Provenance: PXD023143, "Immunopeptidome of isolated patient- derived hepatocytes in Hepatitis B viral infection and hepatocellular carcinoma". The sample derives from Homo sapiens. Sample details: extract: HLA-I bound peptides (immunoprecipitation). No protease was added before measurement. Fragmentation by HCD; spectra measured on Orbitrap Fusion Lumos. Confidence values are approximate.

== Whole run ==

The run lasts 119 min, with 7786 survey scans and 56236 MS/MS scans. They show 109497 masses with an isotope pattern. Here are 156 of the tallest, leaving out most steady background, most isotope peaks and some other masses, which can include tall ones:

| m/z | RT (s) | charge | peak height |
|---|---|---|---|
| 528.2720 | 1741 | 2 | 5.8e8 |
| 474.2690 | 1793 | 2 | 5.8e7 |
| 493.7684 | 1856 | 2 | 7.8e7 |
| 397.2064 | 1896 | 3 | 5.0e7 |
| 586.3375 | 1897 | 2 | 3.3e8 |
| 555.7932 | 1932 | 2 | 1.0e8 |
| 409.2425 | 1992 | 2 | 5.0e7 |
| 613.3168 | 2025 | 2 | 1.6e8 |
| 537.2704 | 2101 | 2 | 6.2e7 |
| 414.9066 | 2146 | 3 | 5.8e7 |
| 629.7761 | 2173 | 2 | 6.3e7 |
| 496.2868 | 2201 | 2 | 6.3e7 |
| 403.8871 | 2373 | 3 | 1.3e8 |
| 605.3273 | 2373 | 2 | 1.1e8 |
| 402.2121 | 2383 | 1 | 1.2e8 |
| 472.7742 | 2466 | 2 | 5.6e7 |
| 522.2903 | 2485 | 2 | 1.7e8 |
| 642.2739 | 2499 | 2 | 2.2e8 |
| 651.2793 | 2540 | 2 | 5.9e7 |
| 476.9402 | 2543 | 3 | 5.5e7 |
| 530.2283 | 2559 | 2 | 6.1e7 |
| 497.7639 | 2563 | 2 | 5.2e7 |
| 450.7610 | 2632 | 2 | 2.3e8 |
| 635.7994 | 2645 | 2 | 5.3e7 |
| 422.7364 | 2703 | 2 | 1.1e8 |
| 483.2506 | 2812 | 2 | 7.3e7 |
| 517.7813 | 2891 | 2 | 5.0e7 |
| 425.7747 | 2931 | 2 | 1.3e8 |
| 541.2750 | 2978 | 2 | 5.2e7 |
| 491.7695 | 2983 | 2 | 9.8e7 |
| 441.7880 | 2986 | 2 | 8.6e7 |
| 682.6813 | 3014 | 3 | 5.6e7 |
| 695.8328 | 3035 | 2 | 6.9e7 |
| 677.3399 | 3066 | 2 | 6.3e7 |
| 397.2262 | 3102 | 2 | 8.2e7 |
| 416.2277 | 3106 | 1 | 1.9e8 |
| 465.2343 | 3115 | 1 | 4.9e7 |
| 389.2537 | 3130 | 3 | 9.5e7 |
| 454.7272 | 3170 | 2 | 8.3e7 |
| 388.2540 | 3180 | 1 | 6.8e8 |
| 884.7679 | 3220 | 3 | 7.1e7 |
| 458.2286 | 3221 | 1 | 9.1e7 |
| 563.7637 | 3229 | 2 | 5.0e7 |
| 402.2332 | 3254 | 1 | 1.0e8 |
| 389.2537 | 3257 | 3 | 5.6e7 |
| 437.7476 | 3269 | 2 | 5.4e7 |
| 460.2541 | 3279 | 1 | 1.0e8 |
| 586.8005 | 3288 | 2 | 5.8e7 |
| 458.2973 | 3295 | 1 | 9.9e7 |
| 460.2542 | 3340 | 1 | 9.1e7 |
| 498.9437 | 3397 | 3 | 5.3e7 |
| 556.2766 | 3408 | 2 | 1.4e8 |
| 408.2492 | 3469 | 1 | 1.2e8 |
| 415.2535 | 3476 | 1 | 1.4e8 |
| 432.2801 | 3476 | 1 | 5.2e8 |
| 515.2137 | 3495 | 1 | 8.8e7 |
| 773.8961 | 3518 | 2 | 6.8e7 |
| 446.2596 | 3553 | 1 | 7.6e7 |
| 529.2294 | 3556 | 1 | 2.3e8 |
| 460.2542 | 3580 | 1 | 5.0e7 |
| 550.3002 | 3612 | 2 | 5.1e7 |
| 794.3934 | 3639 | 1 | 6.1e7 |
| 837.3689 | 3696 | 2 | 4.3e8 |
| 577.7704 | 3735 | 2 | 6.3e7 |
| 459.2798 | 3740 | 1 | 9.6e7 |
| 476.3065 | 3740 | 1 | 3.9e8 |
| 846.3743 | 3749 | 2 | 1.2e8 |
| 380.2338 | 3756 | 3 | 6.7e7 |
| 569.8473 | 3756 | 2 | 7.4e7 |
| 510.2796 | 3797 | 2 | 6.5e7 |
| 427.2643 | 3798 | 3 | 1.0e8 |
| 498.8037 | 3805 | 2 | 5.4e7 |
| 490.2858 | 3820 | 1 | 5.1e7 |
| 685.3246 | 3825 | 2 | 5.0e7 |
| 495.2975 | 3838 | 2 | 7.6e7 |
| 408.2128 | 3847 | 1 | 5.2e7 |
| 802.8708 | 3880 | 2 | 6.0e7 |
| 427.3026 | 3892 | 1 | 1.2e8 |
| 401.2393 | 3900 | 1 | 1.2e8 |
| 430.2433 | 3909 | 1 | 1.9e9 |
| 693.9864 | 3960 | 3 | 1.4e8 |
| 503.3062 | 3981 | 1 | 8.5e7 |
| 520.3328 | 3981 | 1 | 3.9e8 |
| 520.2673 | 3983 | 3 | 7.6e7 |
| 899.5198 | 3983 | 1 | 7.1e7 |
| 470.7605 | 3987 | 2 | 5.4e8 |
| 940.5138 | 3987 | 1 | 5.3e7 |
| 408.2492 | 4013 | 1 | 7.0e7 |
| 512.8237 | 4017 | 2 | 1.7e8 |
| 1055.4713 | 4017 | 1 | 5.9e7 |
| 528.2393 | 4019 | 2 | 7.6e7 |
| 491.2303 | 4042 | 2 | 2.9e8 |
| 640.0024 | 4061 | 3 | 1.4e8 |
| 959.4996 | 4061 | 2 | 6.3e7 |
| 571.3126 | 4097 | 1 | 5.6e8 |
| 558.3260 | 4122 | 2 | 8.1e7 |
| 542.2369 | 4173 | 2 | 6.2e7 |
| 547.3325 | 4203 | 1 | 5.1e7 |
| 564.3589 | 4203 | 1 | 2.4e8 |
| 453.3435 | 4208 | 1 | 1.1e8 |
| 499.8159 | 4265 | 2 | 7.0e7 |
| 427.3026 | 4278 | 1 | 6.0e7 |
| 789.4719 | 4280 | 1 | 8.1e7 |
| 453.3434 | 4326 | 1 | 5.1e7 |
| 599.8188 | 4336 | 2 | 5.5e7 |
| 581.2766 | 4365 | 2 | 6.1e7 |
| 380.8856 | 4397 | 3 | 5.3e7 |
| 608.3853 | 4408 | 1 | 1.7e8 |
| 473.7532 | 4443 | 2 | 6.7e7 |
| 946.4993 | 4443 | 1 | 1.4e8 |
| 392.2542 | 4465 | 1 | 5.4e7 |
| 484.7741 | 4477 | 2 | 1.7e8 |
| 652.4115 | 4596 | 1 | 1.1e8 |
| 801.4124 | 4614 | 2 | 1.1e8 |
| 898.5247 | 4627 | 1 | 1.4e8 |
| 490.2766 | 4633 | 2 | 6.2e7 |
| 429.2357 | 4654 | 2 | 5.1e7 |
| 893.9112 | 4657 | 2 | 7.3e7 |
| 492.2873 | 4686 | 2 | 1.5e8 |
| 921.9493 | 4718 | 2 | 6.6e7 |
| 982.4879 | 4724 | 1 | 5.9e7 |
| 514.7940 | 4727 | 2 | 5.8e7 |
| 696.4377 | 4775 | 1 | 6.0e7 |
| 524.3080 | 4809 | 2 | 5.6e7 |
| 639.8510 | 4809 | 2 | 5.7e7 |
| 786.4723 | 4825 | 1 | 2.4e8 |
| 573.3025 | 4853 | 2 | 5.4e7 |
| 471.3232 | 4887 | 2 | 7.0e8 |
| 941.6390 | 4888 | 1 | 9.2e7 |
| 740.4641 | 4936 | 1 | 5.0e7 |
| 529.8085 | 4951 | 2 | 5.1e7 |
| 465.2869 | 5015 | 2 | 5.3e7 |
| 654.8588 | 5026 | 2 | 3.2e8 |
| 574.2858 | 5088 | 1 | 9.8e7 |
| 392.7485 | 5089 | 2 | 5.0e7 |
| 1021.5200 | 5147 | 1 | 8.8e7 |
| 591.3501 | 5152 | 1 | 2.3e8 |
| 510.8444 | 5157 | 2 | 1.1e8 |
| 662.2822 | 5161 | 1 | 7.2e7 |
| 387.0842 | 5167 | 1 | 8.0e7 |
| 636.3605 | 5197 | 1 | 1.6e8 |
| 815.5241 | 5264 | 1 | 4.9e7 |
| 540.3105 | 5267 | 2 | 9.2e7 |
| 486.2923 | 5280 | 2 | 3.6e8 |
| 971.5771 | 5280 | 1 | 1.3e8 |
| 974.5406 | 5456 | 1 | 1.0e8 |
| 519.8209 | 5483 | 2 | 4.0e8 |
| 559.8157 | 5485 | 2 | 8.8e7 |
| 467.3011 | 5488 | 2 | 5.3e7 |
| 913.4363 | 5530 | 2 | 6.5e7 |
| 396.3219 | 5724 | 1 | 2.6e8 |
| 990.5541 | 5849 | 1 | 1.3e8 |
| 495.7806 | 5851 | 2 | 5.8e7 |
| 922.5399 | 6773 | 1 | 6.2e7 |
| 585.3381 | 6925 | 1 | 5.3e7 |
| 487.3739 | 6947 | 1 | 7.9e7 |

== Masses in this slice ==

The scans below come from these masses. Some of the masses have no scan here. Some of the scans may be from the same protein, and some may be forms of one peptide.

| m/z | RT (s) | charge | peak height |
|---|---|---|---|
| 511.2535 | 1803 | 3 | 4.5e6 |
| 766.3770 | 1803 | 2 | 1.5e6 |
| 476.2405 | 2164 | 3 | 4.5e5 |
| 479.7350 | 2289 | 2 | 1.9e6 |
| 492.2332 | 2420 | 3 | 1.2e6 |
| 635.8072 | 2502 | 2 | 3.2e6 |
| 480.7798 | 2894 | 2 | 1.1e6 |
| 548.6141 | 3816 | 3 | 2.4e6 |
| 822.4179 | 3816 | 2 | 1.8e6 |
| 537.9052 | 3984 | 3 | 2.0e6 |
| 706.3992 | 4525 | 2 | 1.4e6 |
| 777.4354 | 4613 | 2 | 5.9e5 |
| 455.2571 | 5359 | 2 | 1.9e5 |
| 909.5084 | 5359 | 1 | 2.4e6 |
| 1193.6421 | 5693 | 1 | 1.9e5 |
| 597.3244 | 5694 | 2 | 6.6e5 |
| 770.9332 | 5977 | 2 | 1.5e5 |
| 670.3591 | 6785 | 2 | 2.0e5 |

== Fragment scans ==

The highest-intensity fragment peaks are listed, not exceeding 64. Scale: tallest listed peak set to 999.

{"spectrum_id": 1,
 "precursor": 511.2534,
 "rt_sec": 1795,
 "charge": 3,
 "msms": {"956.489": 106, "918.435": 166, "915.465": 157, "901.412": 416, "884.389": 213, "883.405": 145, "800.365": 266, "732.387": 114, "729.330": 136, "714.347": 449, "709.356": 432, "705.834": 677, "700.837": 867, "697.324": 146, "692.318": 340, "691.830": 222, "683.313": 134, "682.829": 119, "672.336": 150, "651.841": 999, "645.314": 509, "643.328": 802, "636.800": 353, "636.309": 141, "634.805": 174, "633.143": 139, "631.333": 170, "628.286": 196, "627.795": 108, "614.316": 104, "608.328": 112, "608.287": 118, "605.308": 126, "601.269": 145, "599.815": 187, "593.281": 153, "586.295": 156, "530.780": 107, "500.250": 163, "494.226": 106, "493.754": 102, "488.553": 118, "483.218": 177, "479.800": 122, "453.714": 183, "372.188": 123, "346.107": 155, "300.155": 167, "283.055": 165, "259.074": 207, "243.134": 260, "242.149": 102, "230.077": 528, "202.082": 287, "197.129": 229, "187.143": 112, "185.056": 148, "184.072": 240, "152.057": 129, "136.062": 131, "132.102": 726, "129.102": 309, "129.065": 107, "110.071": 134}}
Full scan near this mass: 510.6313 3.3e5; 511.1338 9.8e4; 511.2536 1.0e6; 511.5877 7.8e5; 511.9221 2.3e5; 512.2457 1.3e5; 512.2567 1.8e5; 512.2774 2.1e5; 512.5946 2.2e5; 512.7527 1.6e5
Proposed sequence: NDSQRQATKDAGQI
Estimated confidence: 99%
Close rivals: none close
Marked peaks:
ion	m/z
int(AG)	129.065
y1+	132.102
a2+	202.082
b2+	230.077
y2-H2O+	242.149
y2-NH3+	243.134
y3-NH3+	300.155
int(KDAG)	372.188
y11-NH3++	599.815
b5+	601.269
b11++	608.287
y11++	608.328
y6-NH3+	614.316
b12-H2O++	627.795
b12-NH3++	628.286
b12++	636.800
y12-NH3++	643.328
y12++	651.841
b13-H2O++	691.830
b13-NH3++	692.318
y13++	709.356
b6+	729.330
y7+	732.387
b7+	800.365
b8-H2O+	883.405
b8-NH3+	884.389
b8+	901.412

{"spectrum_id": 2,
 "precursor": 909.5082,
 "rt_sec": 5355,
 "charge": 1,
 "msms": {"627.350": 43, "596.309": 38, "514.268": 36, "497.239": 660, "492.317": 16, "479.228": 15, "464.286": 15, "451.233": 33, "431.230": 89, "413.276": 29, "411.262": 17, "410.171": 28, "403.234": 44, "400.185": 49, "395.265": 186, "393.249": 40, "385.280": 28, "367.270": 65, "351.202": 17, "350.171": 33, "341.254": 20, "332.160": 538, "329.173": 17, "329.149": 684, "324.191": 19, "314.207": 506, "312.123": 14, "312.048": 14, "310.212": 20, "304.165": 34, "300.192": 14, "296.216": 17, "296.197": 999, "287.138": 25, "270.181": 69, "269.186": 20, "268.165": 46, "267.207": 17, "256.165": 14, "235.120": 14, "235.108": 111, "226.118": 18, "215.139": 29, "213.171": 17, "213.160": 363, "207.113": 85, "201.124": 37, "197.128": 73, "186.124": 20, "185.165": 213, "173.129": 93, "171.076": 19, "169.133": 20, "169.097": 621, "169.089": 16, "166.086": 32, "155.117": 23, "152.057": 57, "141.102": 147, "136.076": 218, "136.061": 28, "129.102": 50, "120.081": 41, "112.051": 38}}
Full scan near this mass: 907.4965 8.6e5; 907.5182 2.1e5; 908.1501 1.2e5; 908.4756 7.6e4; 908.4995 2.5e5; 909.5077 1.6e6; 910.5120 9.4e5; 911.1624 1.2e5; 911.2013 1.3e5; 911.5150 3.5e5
Proposed sequence: VITVPAYF
Estimated confidence: 95%
Close rivals: none close
Marked peaks:
ion	m/z
Imm-F	120.081
Imm-Y	136.076
int(PA-CO)	141.102
y1+	166.086
int(PA)	169.097
int(VP-CO)	169.133
int(TV-CO)	173.129
a2+	185.165
int(VP)	197.128
int(TV)	201.124
int(AY-CO)	207.113
b2+	213.160
int(IT)	215.139
int(AY)	235.108
int(VPA)	268.165
b3+	314.207
y2+	329.149
int(PAY)	332.160
a4+	385.280
b4-H2O+	395.265
y3+	400.185
int(ITVP)	411.262
b4+	413.276
int(VPAY)	431.230
y4-H2O+	479.228
b5-H2O+	492.317
y4+	497.239
y5+	596.309

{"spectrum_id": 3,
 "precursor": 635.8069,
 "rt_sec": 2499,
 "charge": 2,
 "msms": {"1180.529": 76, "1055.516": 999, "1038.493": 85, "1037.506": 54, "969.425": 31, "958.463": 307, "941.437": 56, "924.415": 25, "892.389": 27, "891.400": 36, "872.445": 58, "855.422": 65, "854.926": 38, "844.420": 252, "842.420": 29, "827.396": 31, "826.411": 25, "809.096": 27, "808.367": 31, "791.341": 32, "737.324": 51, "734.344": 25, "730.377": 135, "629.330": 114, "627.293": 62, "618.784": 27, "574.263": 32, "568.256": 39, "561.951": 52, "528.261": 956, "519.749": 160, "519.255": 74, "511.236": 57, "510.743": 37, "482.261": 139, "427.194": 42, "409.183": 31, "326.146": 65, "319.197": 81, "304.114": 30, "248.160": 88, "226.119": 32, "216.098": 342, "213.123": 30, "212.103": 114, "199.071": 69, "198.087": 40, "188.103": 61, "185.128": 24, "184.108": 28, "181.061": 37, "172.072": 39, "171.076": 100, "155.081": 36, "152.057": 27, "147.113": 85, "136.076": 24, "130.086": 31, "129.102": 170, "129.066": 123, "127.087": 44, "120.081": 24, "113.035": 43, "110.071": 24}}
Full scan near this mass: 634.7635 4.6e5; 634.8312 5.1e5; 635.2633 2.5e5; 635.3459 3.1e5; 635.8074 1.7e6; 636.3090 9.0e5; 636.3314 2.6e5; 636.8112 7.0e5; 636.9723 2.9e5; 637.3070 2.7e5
Proposed sequence: TNPNNTFYATK
Estimated confidence: 99%
Close rivals: none close
Marked peaks:
ion	m/z
Imm-F	120.081
y1-H2O+	129.102
y1-NH3+	130.086
Imm-Y	136.076
y1+	147.113
int(NP-CO)	184.108
a2+	188.103
b2-H2O+	198.087
b2-NH3+	199.071
int(NP)	212.103
b2+	216.098
y2+	248.160
y3+	319.197
int(NPN)	326.146
b4-H2O+	409.183
b4+	427.194
y4+	482.261
y9-H2O++	519.255
y9-NH3++	519.749
y9++	528.261
int(PNNTF)	574.263
precursor-NH3++	627.293
y5+	629.330
y6+	730.377
int(PNNTFY)	737.324
y7-H2O+	826.411
y7-NH3+	827.396
y7+	844.420
y8-NH3+	941.437
y8+	958.463
y9-H2O+	1037.506
y9-NH3+	1038.493
y9+	1055.516

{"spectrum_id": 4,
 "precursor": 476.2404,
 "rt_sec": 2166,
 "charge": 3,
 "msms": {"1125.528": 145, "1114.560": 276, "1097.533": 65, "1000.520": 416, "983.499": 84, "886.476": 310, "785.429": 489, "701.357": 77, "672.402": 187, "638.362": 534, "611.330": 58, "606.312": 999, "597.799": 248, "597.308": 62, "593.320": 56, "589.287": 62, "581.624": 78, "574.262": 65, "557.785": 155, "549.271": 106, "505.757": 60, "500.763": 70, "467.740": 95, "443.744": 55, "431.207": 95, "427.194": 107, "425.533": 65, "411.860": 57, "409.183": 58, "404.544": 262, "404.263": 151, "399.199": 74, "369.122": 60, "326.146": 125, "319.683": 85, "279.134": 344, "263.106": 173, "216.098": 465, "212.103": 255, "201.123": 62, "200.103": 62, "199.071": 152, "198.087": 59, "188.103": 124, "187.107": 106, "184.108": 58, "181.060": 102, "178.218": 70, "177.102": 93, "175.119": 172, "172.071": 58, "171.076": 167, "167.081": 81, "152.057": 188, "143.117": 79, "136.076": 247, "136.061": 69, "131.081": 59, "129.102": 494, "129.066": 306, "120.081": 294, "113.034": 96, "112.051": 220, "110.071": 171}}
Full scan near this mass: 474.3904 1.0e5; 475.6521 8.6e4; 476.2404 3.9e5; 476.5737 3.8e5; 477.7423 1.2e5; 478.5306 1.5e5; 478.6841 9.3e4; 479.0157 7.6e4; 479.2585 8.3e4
Compared with scan 3, this peptide measures about 156.10 Da heavier. The peaks in common include scan 3's b2+ and b4+. Shifted by that mass: that scan's y2+ to 404.263 (y3+ here), y4+ to 638.362 (y5+ here), y5+ to 785.429 (y6+ here), y6+ to 886.476 (y7+ here), y7+ to 1000.520 (y8+ here).
Proposed sequence: TNPNNTFYATKR
Estimated confidence: 99%
Close rivals: none close
Marked peaks:
ion	m/z
Imm-F	120.081
Imm-Y	136.076
y1+	175.119
int(NP-CO)	184.108
a2+	188.103
b2-H2O+	198.087
b2-NH3+	199.071
int(NP)	212.103
b2+	216.098
y5++	319.683
int(NPN)	326.146
a4+	399.199
y3+	404.263
y10+++	404.544
b4-H2O+	409.183
b4+	427.194
y7++	443.744
y8++	500.763
y9-NH3++	549.271
y9++	557.785
int(PNNTF)	574.262
y10-H2O++	597.308
y10-NH3++	597.799
y10++	606.312
y5+	638.362
y6+	785.429
y7+	886.476
y8-NH3+	983.499
y8+	1000.520
y9-NH3+	1097.533
y9+	1114.560

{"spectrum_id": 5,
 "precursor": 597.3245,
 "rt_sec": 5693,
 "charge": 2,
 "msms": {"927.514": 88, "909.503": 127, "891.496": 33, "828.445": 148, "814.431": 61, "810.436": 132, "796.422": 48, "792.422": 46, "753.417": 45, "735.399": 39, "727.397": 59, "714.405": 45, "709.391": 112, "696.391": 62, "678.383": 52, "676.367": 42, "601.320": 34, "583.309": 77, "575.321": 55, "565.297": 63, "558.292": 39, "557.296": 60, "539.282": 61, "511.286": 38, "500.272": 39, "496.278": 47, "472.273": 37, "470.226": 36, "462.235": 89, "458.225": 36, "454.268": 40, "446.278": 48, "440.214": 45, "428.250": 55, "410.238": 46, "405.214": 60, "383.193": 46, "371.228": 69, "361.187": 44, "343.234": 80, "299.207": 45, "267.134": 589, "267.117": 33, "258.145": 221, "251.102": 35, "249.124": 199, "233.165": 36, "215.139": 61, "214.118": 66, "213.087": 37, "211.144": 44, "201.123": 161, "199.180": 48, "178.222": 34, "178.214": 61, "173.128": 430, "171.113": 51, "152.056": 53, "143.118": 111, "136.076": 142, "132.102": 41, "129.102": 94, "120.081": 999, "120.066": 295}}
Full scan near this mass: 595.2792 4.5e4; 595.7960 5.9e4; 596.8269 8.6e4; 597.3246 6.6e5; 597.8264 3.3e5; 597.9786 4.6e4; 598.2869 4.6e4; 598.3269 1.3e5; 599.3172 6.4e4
Proposed sequence: SLGIETLGGVFT
Estimated confidence: 99%
Close rivals: none close
Marked peaks:
ion	m/z
y1+	120.066
Imm-F	120.081
int(LG-CO)	143.118
int(LG)	171.113
a2+	173.128
b2+	201.123
int(GGV)	214.118
int(TL)	215.139
y2-H2O+	249.124
b3+	258.145
y2+	267.134
a4+	343.234
int(GGVF)	361.187
b4+	371.228
y4-H2O+	405.214
y5-H2O+	462.235
b5+	500.272
y6-H2O+	575.321
b6-H2O+	583.309
b6+	601.320
y7-H2O+	676.367
b7-H2O+	696.391
b7+	714.405
b8-H2O+	753.417
b9-H2O+	810.436
b9+	828.445
b10-H2O+	909.503
b10+	927.514

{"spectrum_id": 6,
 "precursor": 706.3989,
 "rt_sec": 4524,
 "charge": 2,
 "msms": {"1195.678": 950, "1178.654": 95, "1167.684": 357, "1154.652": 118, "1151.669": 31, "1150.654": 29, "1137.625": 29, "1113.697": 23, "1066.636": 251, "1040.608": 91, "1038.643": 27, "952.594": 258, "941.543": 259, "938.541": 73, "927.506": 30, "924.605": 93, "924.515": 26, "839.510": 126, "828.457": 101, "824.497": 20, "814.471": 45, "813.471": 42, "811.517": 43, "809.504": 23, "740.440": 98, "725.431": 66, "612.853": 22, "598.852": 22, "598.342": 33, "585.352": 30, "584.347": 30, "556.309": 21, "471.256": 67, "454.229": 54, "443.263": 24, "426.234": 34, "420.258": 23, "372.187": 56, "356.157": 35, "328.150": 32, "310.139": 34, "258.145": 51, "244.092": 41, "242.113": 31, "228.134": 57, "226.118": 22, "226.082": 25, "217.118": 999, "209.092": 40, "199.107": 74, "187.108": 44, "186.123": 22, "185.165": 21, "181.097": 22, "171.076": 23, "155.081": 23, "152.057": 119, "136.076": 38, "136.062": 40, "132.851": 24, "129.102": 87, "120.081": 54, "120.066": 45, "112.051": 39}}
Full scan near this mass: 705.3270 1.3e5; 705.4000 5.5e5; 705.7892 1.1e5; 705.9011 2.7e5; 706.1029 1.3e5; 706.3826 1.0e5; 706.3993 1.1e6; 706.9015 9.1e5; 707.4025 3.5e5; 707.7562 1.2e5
Proposed sequence: SGLNVLRVINEPT
Estimated confidence: 99%
Close rivals: none close
Marked peaks:
ion	m/z
y1+	120.066
y2-H2O+	199.107
y2+	217.118
int(NE-H2O)	226.082
int(LN)	228.134
int(NE)	244.092
b3+	258.145
y3-H2O+	328.150
b4+	372.187
b8++	420.258
a5+	443.263
b5-NH3+	454.229
b5+	471.256
b11++	598.342
b7+	740.440
a8+	811.517
y7+	828.457
b8+	839.510
y8-NH3+	924.515
a9+	924.605
y8+	941.543
b9+	952.594
a10+	1038.643
y9+	1040.608
b10+	1066.636
y10-NH3+	1137.625
y10+	1154.652
a11+	1167.684
b11-NH3+	1178.654
b11+	1195.678

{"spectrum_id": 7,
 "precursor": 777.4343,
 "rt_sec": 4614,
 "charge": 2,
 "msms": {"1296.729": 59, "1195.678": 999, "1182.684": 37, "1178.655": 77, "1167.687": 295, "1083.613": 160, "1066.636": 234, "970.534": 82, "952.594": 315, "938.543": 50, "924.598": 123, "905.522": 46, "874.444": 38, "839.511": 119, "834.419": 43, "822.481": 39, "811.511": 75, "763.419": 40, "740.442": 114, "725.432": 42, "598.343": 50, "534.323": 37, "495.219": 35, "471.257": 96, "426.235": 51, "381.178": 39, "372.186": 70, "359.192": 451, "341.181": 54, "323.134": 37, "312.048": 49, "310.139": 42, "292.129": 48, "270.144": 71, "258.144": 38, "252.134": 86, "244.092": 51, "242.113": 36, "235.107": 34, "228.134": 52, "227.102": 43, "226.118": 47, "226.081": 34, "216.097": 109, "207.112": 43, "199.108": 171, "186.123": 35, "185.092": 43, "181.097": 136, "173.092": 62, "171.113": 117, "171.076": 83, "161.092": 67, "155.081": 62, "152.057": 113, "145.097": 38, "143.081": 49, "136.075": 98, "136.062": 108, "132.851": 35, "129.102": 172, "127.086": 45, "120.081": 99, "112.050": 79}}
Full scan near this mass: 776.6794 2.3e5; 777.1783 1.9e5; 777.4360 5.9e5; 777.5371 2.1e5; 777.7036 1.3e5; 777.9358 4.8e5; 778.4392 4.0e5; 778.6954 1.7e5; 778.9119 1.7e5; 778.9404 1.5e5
Compared with scan 6, this peptide measures about 142.07 Da heavier. Shared peaks include that scan's b4+, b5+, b7+, b8+, b9+, b10+, b11+ and b11++. Shifted by that mass: scan 6's y2+ to 359.192 (y4+ here), y7+ to 970.534 (y9+ here), y8+ to 1083.613 (y10+ here), y9+ to 1182.684 (y11+ here), y10+ to 1296.729 (y12+ here).
Proposed sequence: SGLNVLRVINEPTAA
Estimated confidence: 99%
Close rivals: none close
Marked peaks:
ion	m/z
y2-H2O+	143.081
int(TA-CO)	145.097
int(TA-H2O)	155.081
y2+	161.092
int(GL)	171.113
int(TA)	173.092
int(PT-H2O)	181.097
int(PT)	199.108
int(NE-CO)	216.097
int(NE-H2O)	226.081
int(EP)	227.102
int(LN)	228.134
int(NE)	244.092
int(PTA-H2O)	252.134
b3+	258.144
int(PTA)	270.144
y4-H2O+	341.181
y4+	359.192
b4+	372.186
b5+	471.257
b11++	598.343
b7+	740.442
a8+	811.511
b8-NH3+	822.481
b8+	839.511
a9+	924.598
b9+	952.594
y9+	970.534
b10+	1066.636
y10+	1083.613
a11+	1167.687
b11-NH3+	1178.655
y11+	1182.684
b11+	1195.678
y12+	1296.729

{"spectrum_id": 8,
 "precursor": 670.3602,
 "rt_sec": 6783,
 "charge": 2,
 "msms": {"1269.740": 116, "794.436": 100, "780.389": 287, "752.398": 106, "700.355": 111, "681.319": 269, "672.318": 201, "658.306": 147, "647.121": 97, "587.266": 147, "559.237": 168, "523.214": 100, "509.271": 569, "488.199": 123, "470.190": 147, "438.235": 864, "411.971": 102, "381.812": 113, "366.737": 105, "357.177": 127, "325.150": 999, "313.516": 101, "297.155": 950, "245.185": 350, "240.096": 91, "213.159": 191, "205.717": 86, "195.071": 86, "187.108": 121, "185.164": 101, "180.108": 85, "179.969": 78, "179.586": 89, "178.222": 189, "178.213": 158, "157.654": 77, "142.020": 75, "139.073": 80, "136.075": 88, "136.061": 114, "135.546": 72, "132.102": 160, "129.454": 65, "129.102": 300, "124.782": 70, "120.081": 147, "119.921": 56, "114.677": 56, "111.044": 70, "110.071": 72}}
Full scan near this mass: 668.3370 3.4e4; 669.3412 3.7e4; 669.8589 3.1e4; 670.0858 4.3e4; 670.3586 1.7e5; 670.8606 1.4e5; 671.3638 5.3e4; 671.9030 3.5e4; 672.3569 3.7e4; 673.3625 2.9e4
Proposed sequence: [Gln->pyro-Glu]-QGGVLAGDVTDVLL
Estimated confidence: 99%
Close rivals: none close
Marked peaks:
ion	m/z
y1+	132.102
y2+	245.185
a4+	297.155
b4+	325.150
int(LAGD)	357.177
b5+	438.235
b6+	509.271
b8+	681.319
a9+	752.398
b9+	780.389

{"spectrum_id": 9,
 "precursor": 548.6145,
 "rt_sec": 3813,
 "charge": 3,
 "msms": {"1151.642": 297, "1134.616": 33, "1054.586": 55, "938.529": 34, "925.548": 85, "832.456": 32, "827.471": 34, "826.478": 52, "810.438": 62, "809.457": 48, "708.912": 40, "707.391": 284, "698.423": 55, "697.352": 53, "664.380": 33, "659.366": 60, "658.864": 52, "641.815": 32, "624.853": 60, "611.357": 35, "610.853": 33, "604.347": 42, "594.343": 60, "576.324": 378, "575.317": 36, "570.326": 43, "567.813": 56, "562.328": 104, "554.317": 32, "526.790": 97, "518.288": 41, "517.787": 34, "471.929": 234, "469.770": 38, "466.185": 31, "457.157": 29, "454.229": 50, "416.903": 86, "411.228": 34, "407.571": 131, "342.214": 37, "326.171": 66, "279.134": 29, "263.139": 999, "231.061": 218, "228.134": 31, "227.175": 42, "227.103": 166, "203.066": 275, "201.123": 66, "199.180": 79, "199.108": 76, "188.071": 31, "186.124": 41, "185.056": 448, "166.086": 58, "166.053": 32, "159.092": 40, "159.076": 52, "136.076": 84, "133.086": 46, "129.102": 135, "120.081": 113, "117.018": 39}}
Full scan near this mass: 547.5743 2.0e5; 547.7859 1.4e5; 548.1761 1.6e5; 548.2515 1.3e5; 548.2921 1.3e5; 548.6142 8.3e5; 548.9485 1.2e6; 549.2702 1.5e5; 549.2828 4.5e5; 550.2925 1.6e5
Proposed sequence: DDPEVQKDIKNVPF
Estimated confidence: 99%
Close rivals: none close
Marked peaks:
ion	m/z
Imm-F	120.081
y1+	166.086
a2+	203.066
b2+	231.061
y2+	263.139
int(PEV)	326.171
int(KNV)	342.214
int(PEVQ)	454.229
b4+	457.157
y12+++	471.929
y10++	594.343
y5+	604.347
b11++	641.815
y11++	658.864
y11++ isotope	659.366
int(PEVQKD)	697.352
y12++	707.391
y7+	832.456

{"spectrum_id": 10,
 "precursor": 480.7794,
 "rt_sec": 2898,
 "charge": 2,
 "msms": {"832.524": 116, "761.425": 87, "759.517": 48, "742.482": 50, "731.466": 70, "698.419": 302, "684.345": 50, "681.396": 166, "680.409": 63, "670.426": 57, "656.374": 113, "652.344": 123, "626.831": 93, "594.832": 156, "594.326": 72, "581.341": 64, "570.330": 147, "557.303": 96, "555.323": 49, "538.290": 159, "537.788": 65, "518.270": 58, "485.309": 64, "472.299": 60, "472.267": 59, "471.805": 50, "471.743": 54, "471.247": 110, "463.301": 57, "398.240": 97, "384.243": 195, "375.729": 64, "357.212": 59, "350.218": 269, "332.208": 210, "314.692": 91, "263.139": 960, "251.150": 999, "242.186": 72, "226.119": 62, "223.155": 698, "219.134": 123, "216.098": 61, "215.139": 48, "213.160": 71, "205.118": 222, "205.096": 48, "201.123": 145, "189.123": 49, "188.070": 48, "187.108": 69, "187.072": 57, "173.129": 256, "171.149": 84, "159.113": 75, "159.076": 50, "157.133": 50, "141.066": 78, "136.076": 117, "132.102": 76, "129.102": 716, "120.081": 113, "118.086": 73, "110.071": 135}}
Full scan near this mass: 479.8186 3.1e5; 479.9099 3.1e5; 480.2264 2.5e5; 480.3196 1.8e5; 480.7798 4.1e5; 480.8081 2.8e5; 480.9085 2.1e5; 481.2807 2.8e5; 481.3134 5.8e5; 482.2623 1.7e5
Proposed sequence: KDIKNVPF
Estimated confidence: 95%
Close rivals: none close
Marked peaks:
ion	m/z
Imm-F	120.081
b2-H2O+	226.119
y2+	263.139
b3+	357.212
b7++	398.240
precursor-NH3++	472.267
b4+	485.309
b5-H2O+	581.341
a6+	670.426
b6-H2O+	680.409
b6-NH3+	681.396
b6+	698.419

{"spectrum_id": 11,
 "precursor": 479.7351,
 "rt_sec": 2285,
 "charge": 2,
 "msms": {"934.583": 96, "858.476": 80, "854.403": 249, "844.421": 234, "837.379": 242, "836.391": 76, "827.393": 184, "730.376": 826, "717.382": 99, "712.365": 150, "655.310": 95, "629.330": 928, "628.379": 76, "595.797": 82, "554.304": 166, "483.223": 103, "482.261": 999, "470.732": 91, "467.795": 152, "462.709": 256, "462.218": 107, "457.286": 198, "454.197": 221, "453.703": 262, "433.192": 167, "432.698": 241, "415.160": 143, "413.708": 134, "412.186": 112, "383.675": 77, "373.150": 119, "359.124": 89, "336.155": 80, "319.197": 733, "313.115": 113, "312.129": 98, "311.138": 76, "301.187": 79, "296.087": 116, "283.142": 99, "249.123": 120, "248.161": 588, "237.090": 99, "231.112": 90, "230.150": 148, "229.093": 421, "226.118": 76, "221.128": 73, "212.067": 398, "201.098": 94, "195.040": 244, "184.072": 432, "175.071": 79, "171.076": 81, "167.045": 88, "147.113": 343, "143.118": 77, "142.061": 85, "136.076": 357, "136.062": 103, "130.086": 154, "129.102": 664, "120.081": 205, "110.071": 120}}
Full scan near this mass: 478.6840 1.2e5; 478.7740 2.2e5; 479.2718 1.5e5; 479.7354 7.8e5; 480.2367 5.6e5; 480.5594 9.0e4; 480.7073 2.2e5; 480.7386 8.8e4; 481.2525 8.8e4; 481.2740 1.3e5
Against scan 3, this peptide measures about 312.14 Da lighter. The peaks in common include scan 3's y1+, y2+, y3+, y4+, y5+, y6+ and y7+.
Proposed sequence: NNTFYATK
Estimated confidence: 99%
Close rivals: none close
Marked peaks:
ion	m/z
Imm-F	120.081
y1-H2O+	129.102
y1-NH3+	130.086
Imm-Y	136.076
y1+	147.113
a2+	201.098
b2-NH3+	212.067
int(TF-CO)	221.128
b2+	229.093
y2-H2O+	230.150
int(TF-H2O)	231.112
y2+	248.161
int(TF)	249.123
int(FY-CO)	283.142
y3-H2O+	301.187
int(FY)	311.138
b3-H2O+	312.129
b3-NH3+	313.115
y3+	319.197
int(YAT)	336.155
int(TFY)	412.186
y7-H2O++	413.708
precursor-H2O++	470.732
y4+	482.261
int(TFYA)	483.223
y5+	629.330
y6-H2O+	712.365
y6+	730.376
y7-NH3+	827.393
y7+	844.421

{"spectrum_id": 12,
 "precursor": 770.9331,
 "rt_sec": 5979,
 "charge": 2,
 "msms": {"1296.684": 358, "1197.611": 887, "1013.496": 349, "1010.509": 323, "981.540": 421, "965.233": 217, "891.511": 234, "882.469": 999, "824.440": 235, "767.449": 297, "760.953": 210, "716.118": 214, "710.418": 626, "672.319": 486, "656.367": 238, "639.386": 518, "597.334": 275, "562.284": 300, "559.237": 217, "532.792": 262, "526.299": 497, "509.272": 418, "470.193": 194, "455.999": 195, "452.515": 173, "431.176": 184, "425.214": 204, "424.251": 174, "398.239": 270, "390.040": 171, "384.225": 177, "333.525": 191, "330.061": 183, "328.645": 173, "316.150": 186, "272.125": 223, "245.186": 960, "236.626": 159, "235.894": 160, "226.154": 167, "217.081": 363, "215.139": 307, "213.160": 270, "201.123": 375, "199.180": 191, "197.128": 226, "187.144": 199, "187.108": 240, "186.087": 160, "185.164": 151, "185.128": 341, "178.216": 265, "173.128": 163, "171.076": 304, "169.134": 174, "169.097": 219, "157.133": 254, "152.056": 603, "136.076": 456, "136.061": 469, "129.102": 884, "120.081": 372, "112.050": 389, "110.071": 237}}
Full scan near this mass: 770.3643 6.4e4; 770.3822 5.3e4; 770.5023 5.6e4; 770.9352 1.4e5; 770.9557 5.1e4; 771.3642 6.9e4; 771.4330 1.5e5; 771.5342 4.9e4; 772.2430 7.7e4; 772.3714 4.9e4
Compared with scan 8, the neutral mass is about 201.15 Da heavier. The peaks in common include scan 8's y2+. Shifted by that mass: that scan's b4+ to 526.299 (b6+ here), b5+ to 639.386 (b7+ here), b6+ to 710.418 (b8+ here), b8+ to 882.469 (b10+ here), b9+ to 981.540 (b11+ here).
Proposed sequence: AIQGGVLAGDVTDVLL
Estimated confidence: 99%
Close rivals: none close
Marked peaks:
ion	m/z
a2+	157.133
b2+	185.128
y2+	245.186
int(GDV)	272.125
int(DVT)	316.150
int(DVTD)	431.176
b6-NH3+	509.272
b6+	526.299
b7+	639.386
b8+	710.418
b9+	767.449
b10+	882.469
b11+	981.540
b13+	1197.611
b14+	1296.684

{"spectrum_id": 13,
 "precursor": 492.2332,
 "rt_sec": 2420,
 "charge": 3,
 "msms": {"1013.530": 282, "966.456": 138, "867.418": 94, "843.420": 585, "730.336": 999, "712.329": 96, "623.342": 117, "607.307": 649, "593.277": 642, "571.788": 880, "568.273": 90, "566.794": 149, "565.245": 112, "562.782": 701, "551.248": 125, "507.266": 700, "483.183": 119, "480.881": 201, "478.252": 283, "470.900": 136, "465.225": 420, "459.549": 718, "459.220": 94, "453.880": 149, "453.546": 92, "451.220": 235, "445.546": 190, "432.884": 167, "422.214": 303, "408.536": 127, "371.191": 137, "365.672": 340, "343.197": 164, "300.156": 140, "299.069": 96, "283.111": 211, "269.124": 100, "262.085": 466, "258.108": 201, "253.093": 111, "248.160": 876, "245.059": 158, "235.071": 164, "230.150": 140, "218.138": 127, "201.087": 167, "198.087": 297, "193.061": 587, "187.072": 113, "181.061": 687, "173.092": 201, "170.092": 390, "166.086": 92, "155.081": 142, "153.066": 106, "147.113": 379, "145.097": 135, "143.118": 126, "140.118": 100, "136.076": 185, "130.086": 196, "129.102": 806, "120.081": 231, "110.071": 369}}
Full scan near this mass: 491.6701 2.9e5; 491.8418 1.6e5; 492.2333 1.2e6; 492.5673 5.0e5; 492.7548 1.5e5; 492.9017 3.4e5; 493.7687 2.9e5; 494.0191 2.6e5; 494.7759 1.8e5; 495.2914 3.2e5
Proposed sequence: NM[Oxidation]AEGIIHDTETK
Estimated confidence: 99%
Close rivals: none close
Marked peaks:
ion	m/z
Imm-H	110.071
y1-H2O+	129.102
y1-NH3+	130.086
y1+	147.113
int(AE-CO)	173.092
int(EG)	187.072
b2-CH4SO+	198.087
int(AE)	201.087
y2-H2O+	230.150
b2-NH3+	245.059
y2+	248.160
int(HD)	253.093
int(AEG)	258.108
b2+	262.085
b3-CH4SO+	269.124
int(EGI)	300.156
y6++	365.672
int(AEGI)	371.191
y7++	422.214
precursor-CH4SO+++	470.900
y4+	478.252
int(HDTE)	483.183
y9++	507.266
y10-H2O++	562.782
b6-CH4SO+	568.273
y10++	571.788
y5+	593.277
y11++	607.307
y6-H2O+	712.329
y6+	730.336
y7+	843.420
y9+	1013.530

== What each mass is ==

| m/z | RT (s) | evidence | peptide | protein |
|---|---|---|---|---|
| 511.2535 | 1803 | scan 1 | NDSQRQATKDAGQI | HSPA9 |
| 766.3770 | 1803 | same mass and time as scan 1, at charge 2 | NDSQRQATKDAGQI | HSPA9 |
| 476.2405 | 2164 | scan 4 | TNPNNTFYATKR | HSPA9 |
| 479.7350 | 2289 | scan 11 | NNTFYATK | HSPA9 |
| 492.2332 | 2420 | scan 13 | NM[Oxidation]AEGIIHDTETK | HSPA9 |
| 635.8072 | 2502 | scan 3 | TNPNNTFYATK | HSPA9 |
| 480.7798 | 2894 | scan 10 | KDIKNVPF | HSPA9 |
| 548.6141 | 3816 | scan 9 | DDPEVQKDIKNVPF | HSPA9 |
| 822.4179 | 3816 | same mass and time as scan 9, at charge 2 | DDPEVQKDIKNVPF | HSPA9 |
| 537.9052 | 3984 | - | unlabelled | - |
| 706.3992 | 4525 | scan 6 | SGLNVLRVINEPT | HSPA9 |
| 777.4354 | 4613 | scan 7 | SGLNVLRVINEPTAA | HSPA9 |
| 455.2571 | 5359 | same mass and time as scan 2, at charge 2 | VITVPAYF | HSPA9 (or a close relative) |
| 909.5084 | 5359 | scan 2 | VITVPAYF | HSPA9 (or a close relative) |
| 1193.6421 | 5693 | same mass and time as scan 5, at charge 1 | SLGIETLGGVFT | HSPA9 |
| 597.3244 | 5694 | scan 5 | SLGIETLGGVFT | HSPA9 |
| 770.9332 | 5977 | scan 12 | AIQGGVLAGDVTDVLL | HSPA9 |
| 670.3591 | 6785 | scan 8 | [Gln->pyro-Glu]-QGGVLAGDVTDVLL | HSPA9 |

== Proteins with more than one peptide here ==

- Scans 1, 2, 3, 4, 5, 6, 7, 8, 9, 10, 11, 12 and 13: 13 peptides of Stress-70 protein, mitochondrial (HSPA9, P38646). These scans cover residues 111-122, 129-142, 190-226, 422-437, 444-455 and 583-595 of its 679 residues. 1 of the peptides could also come from a close relative.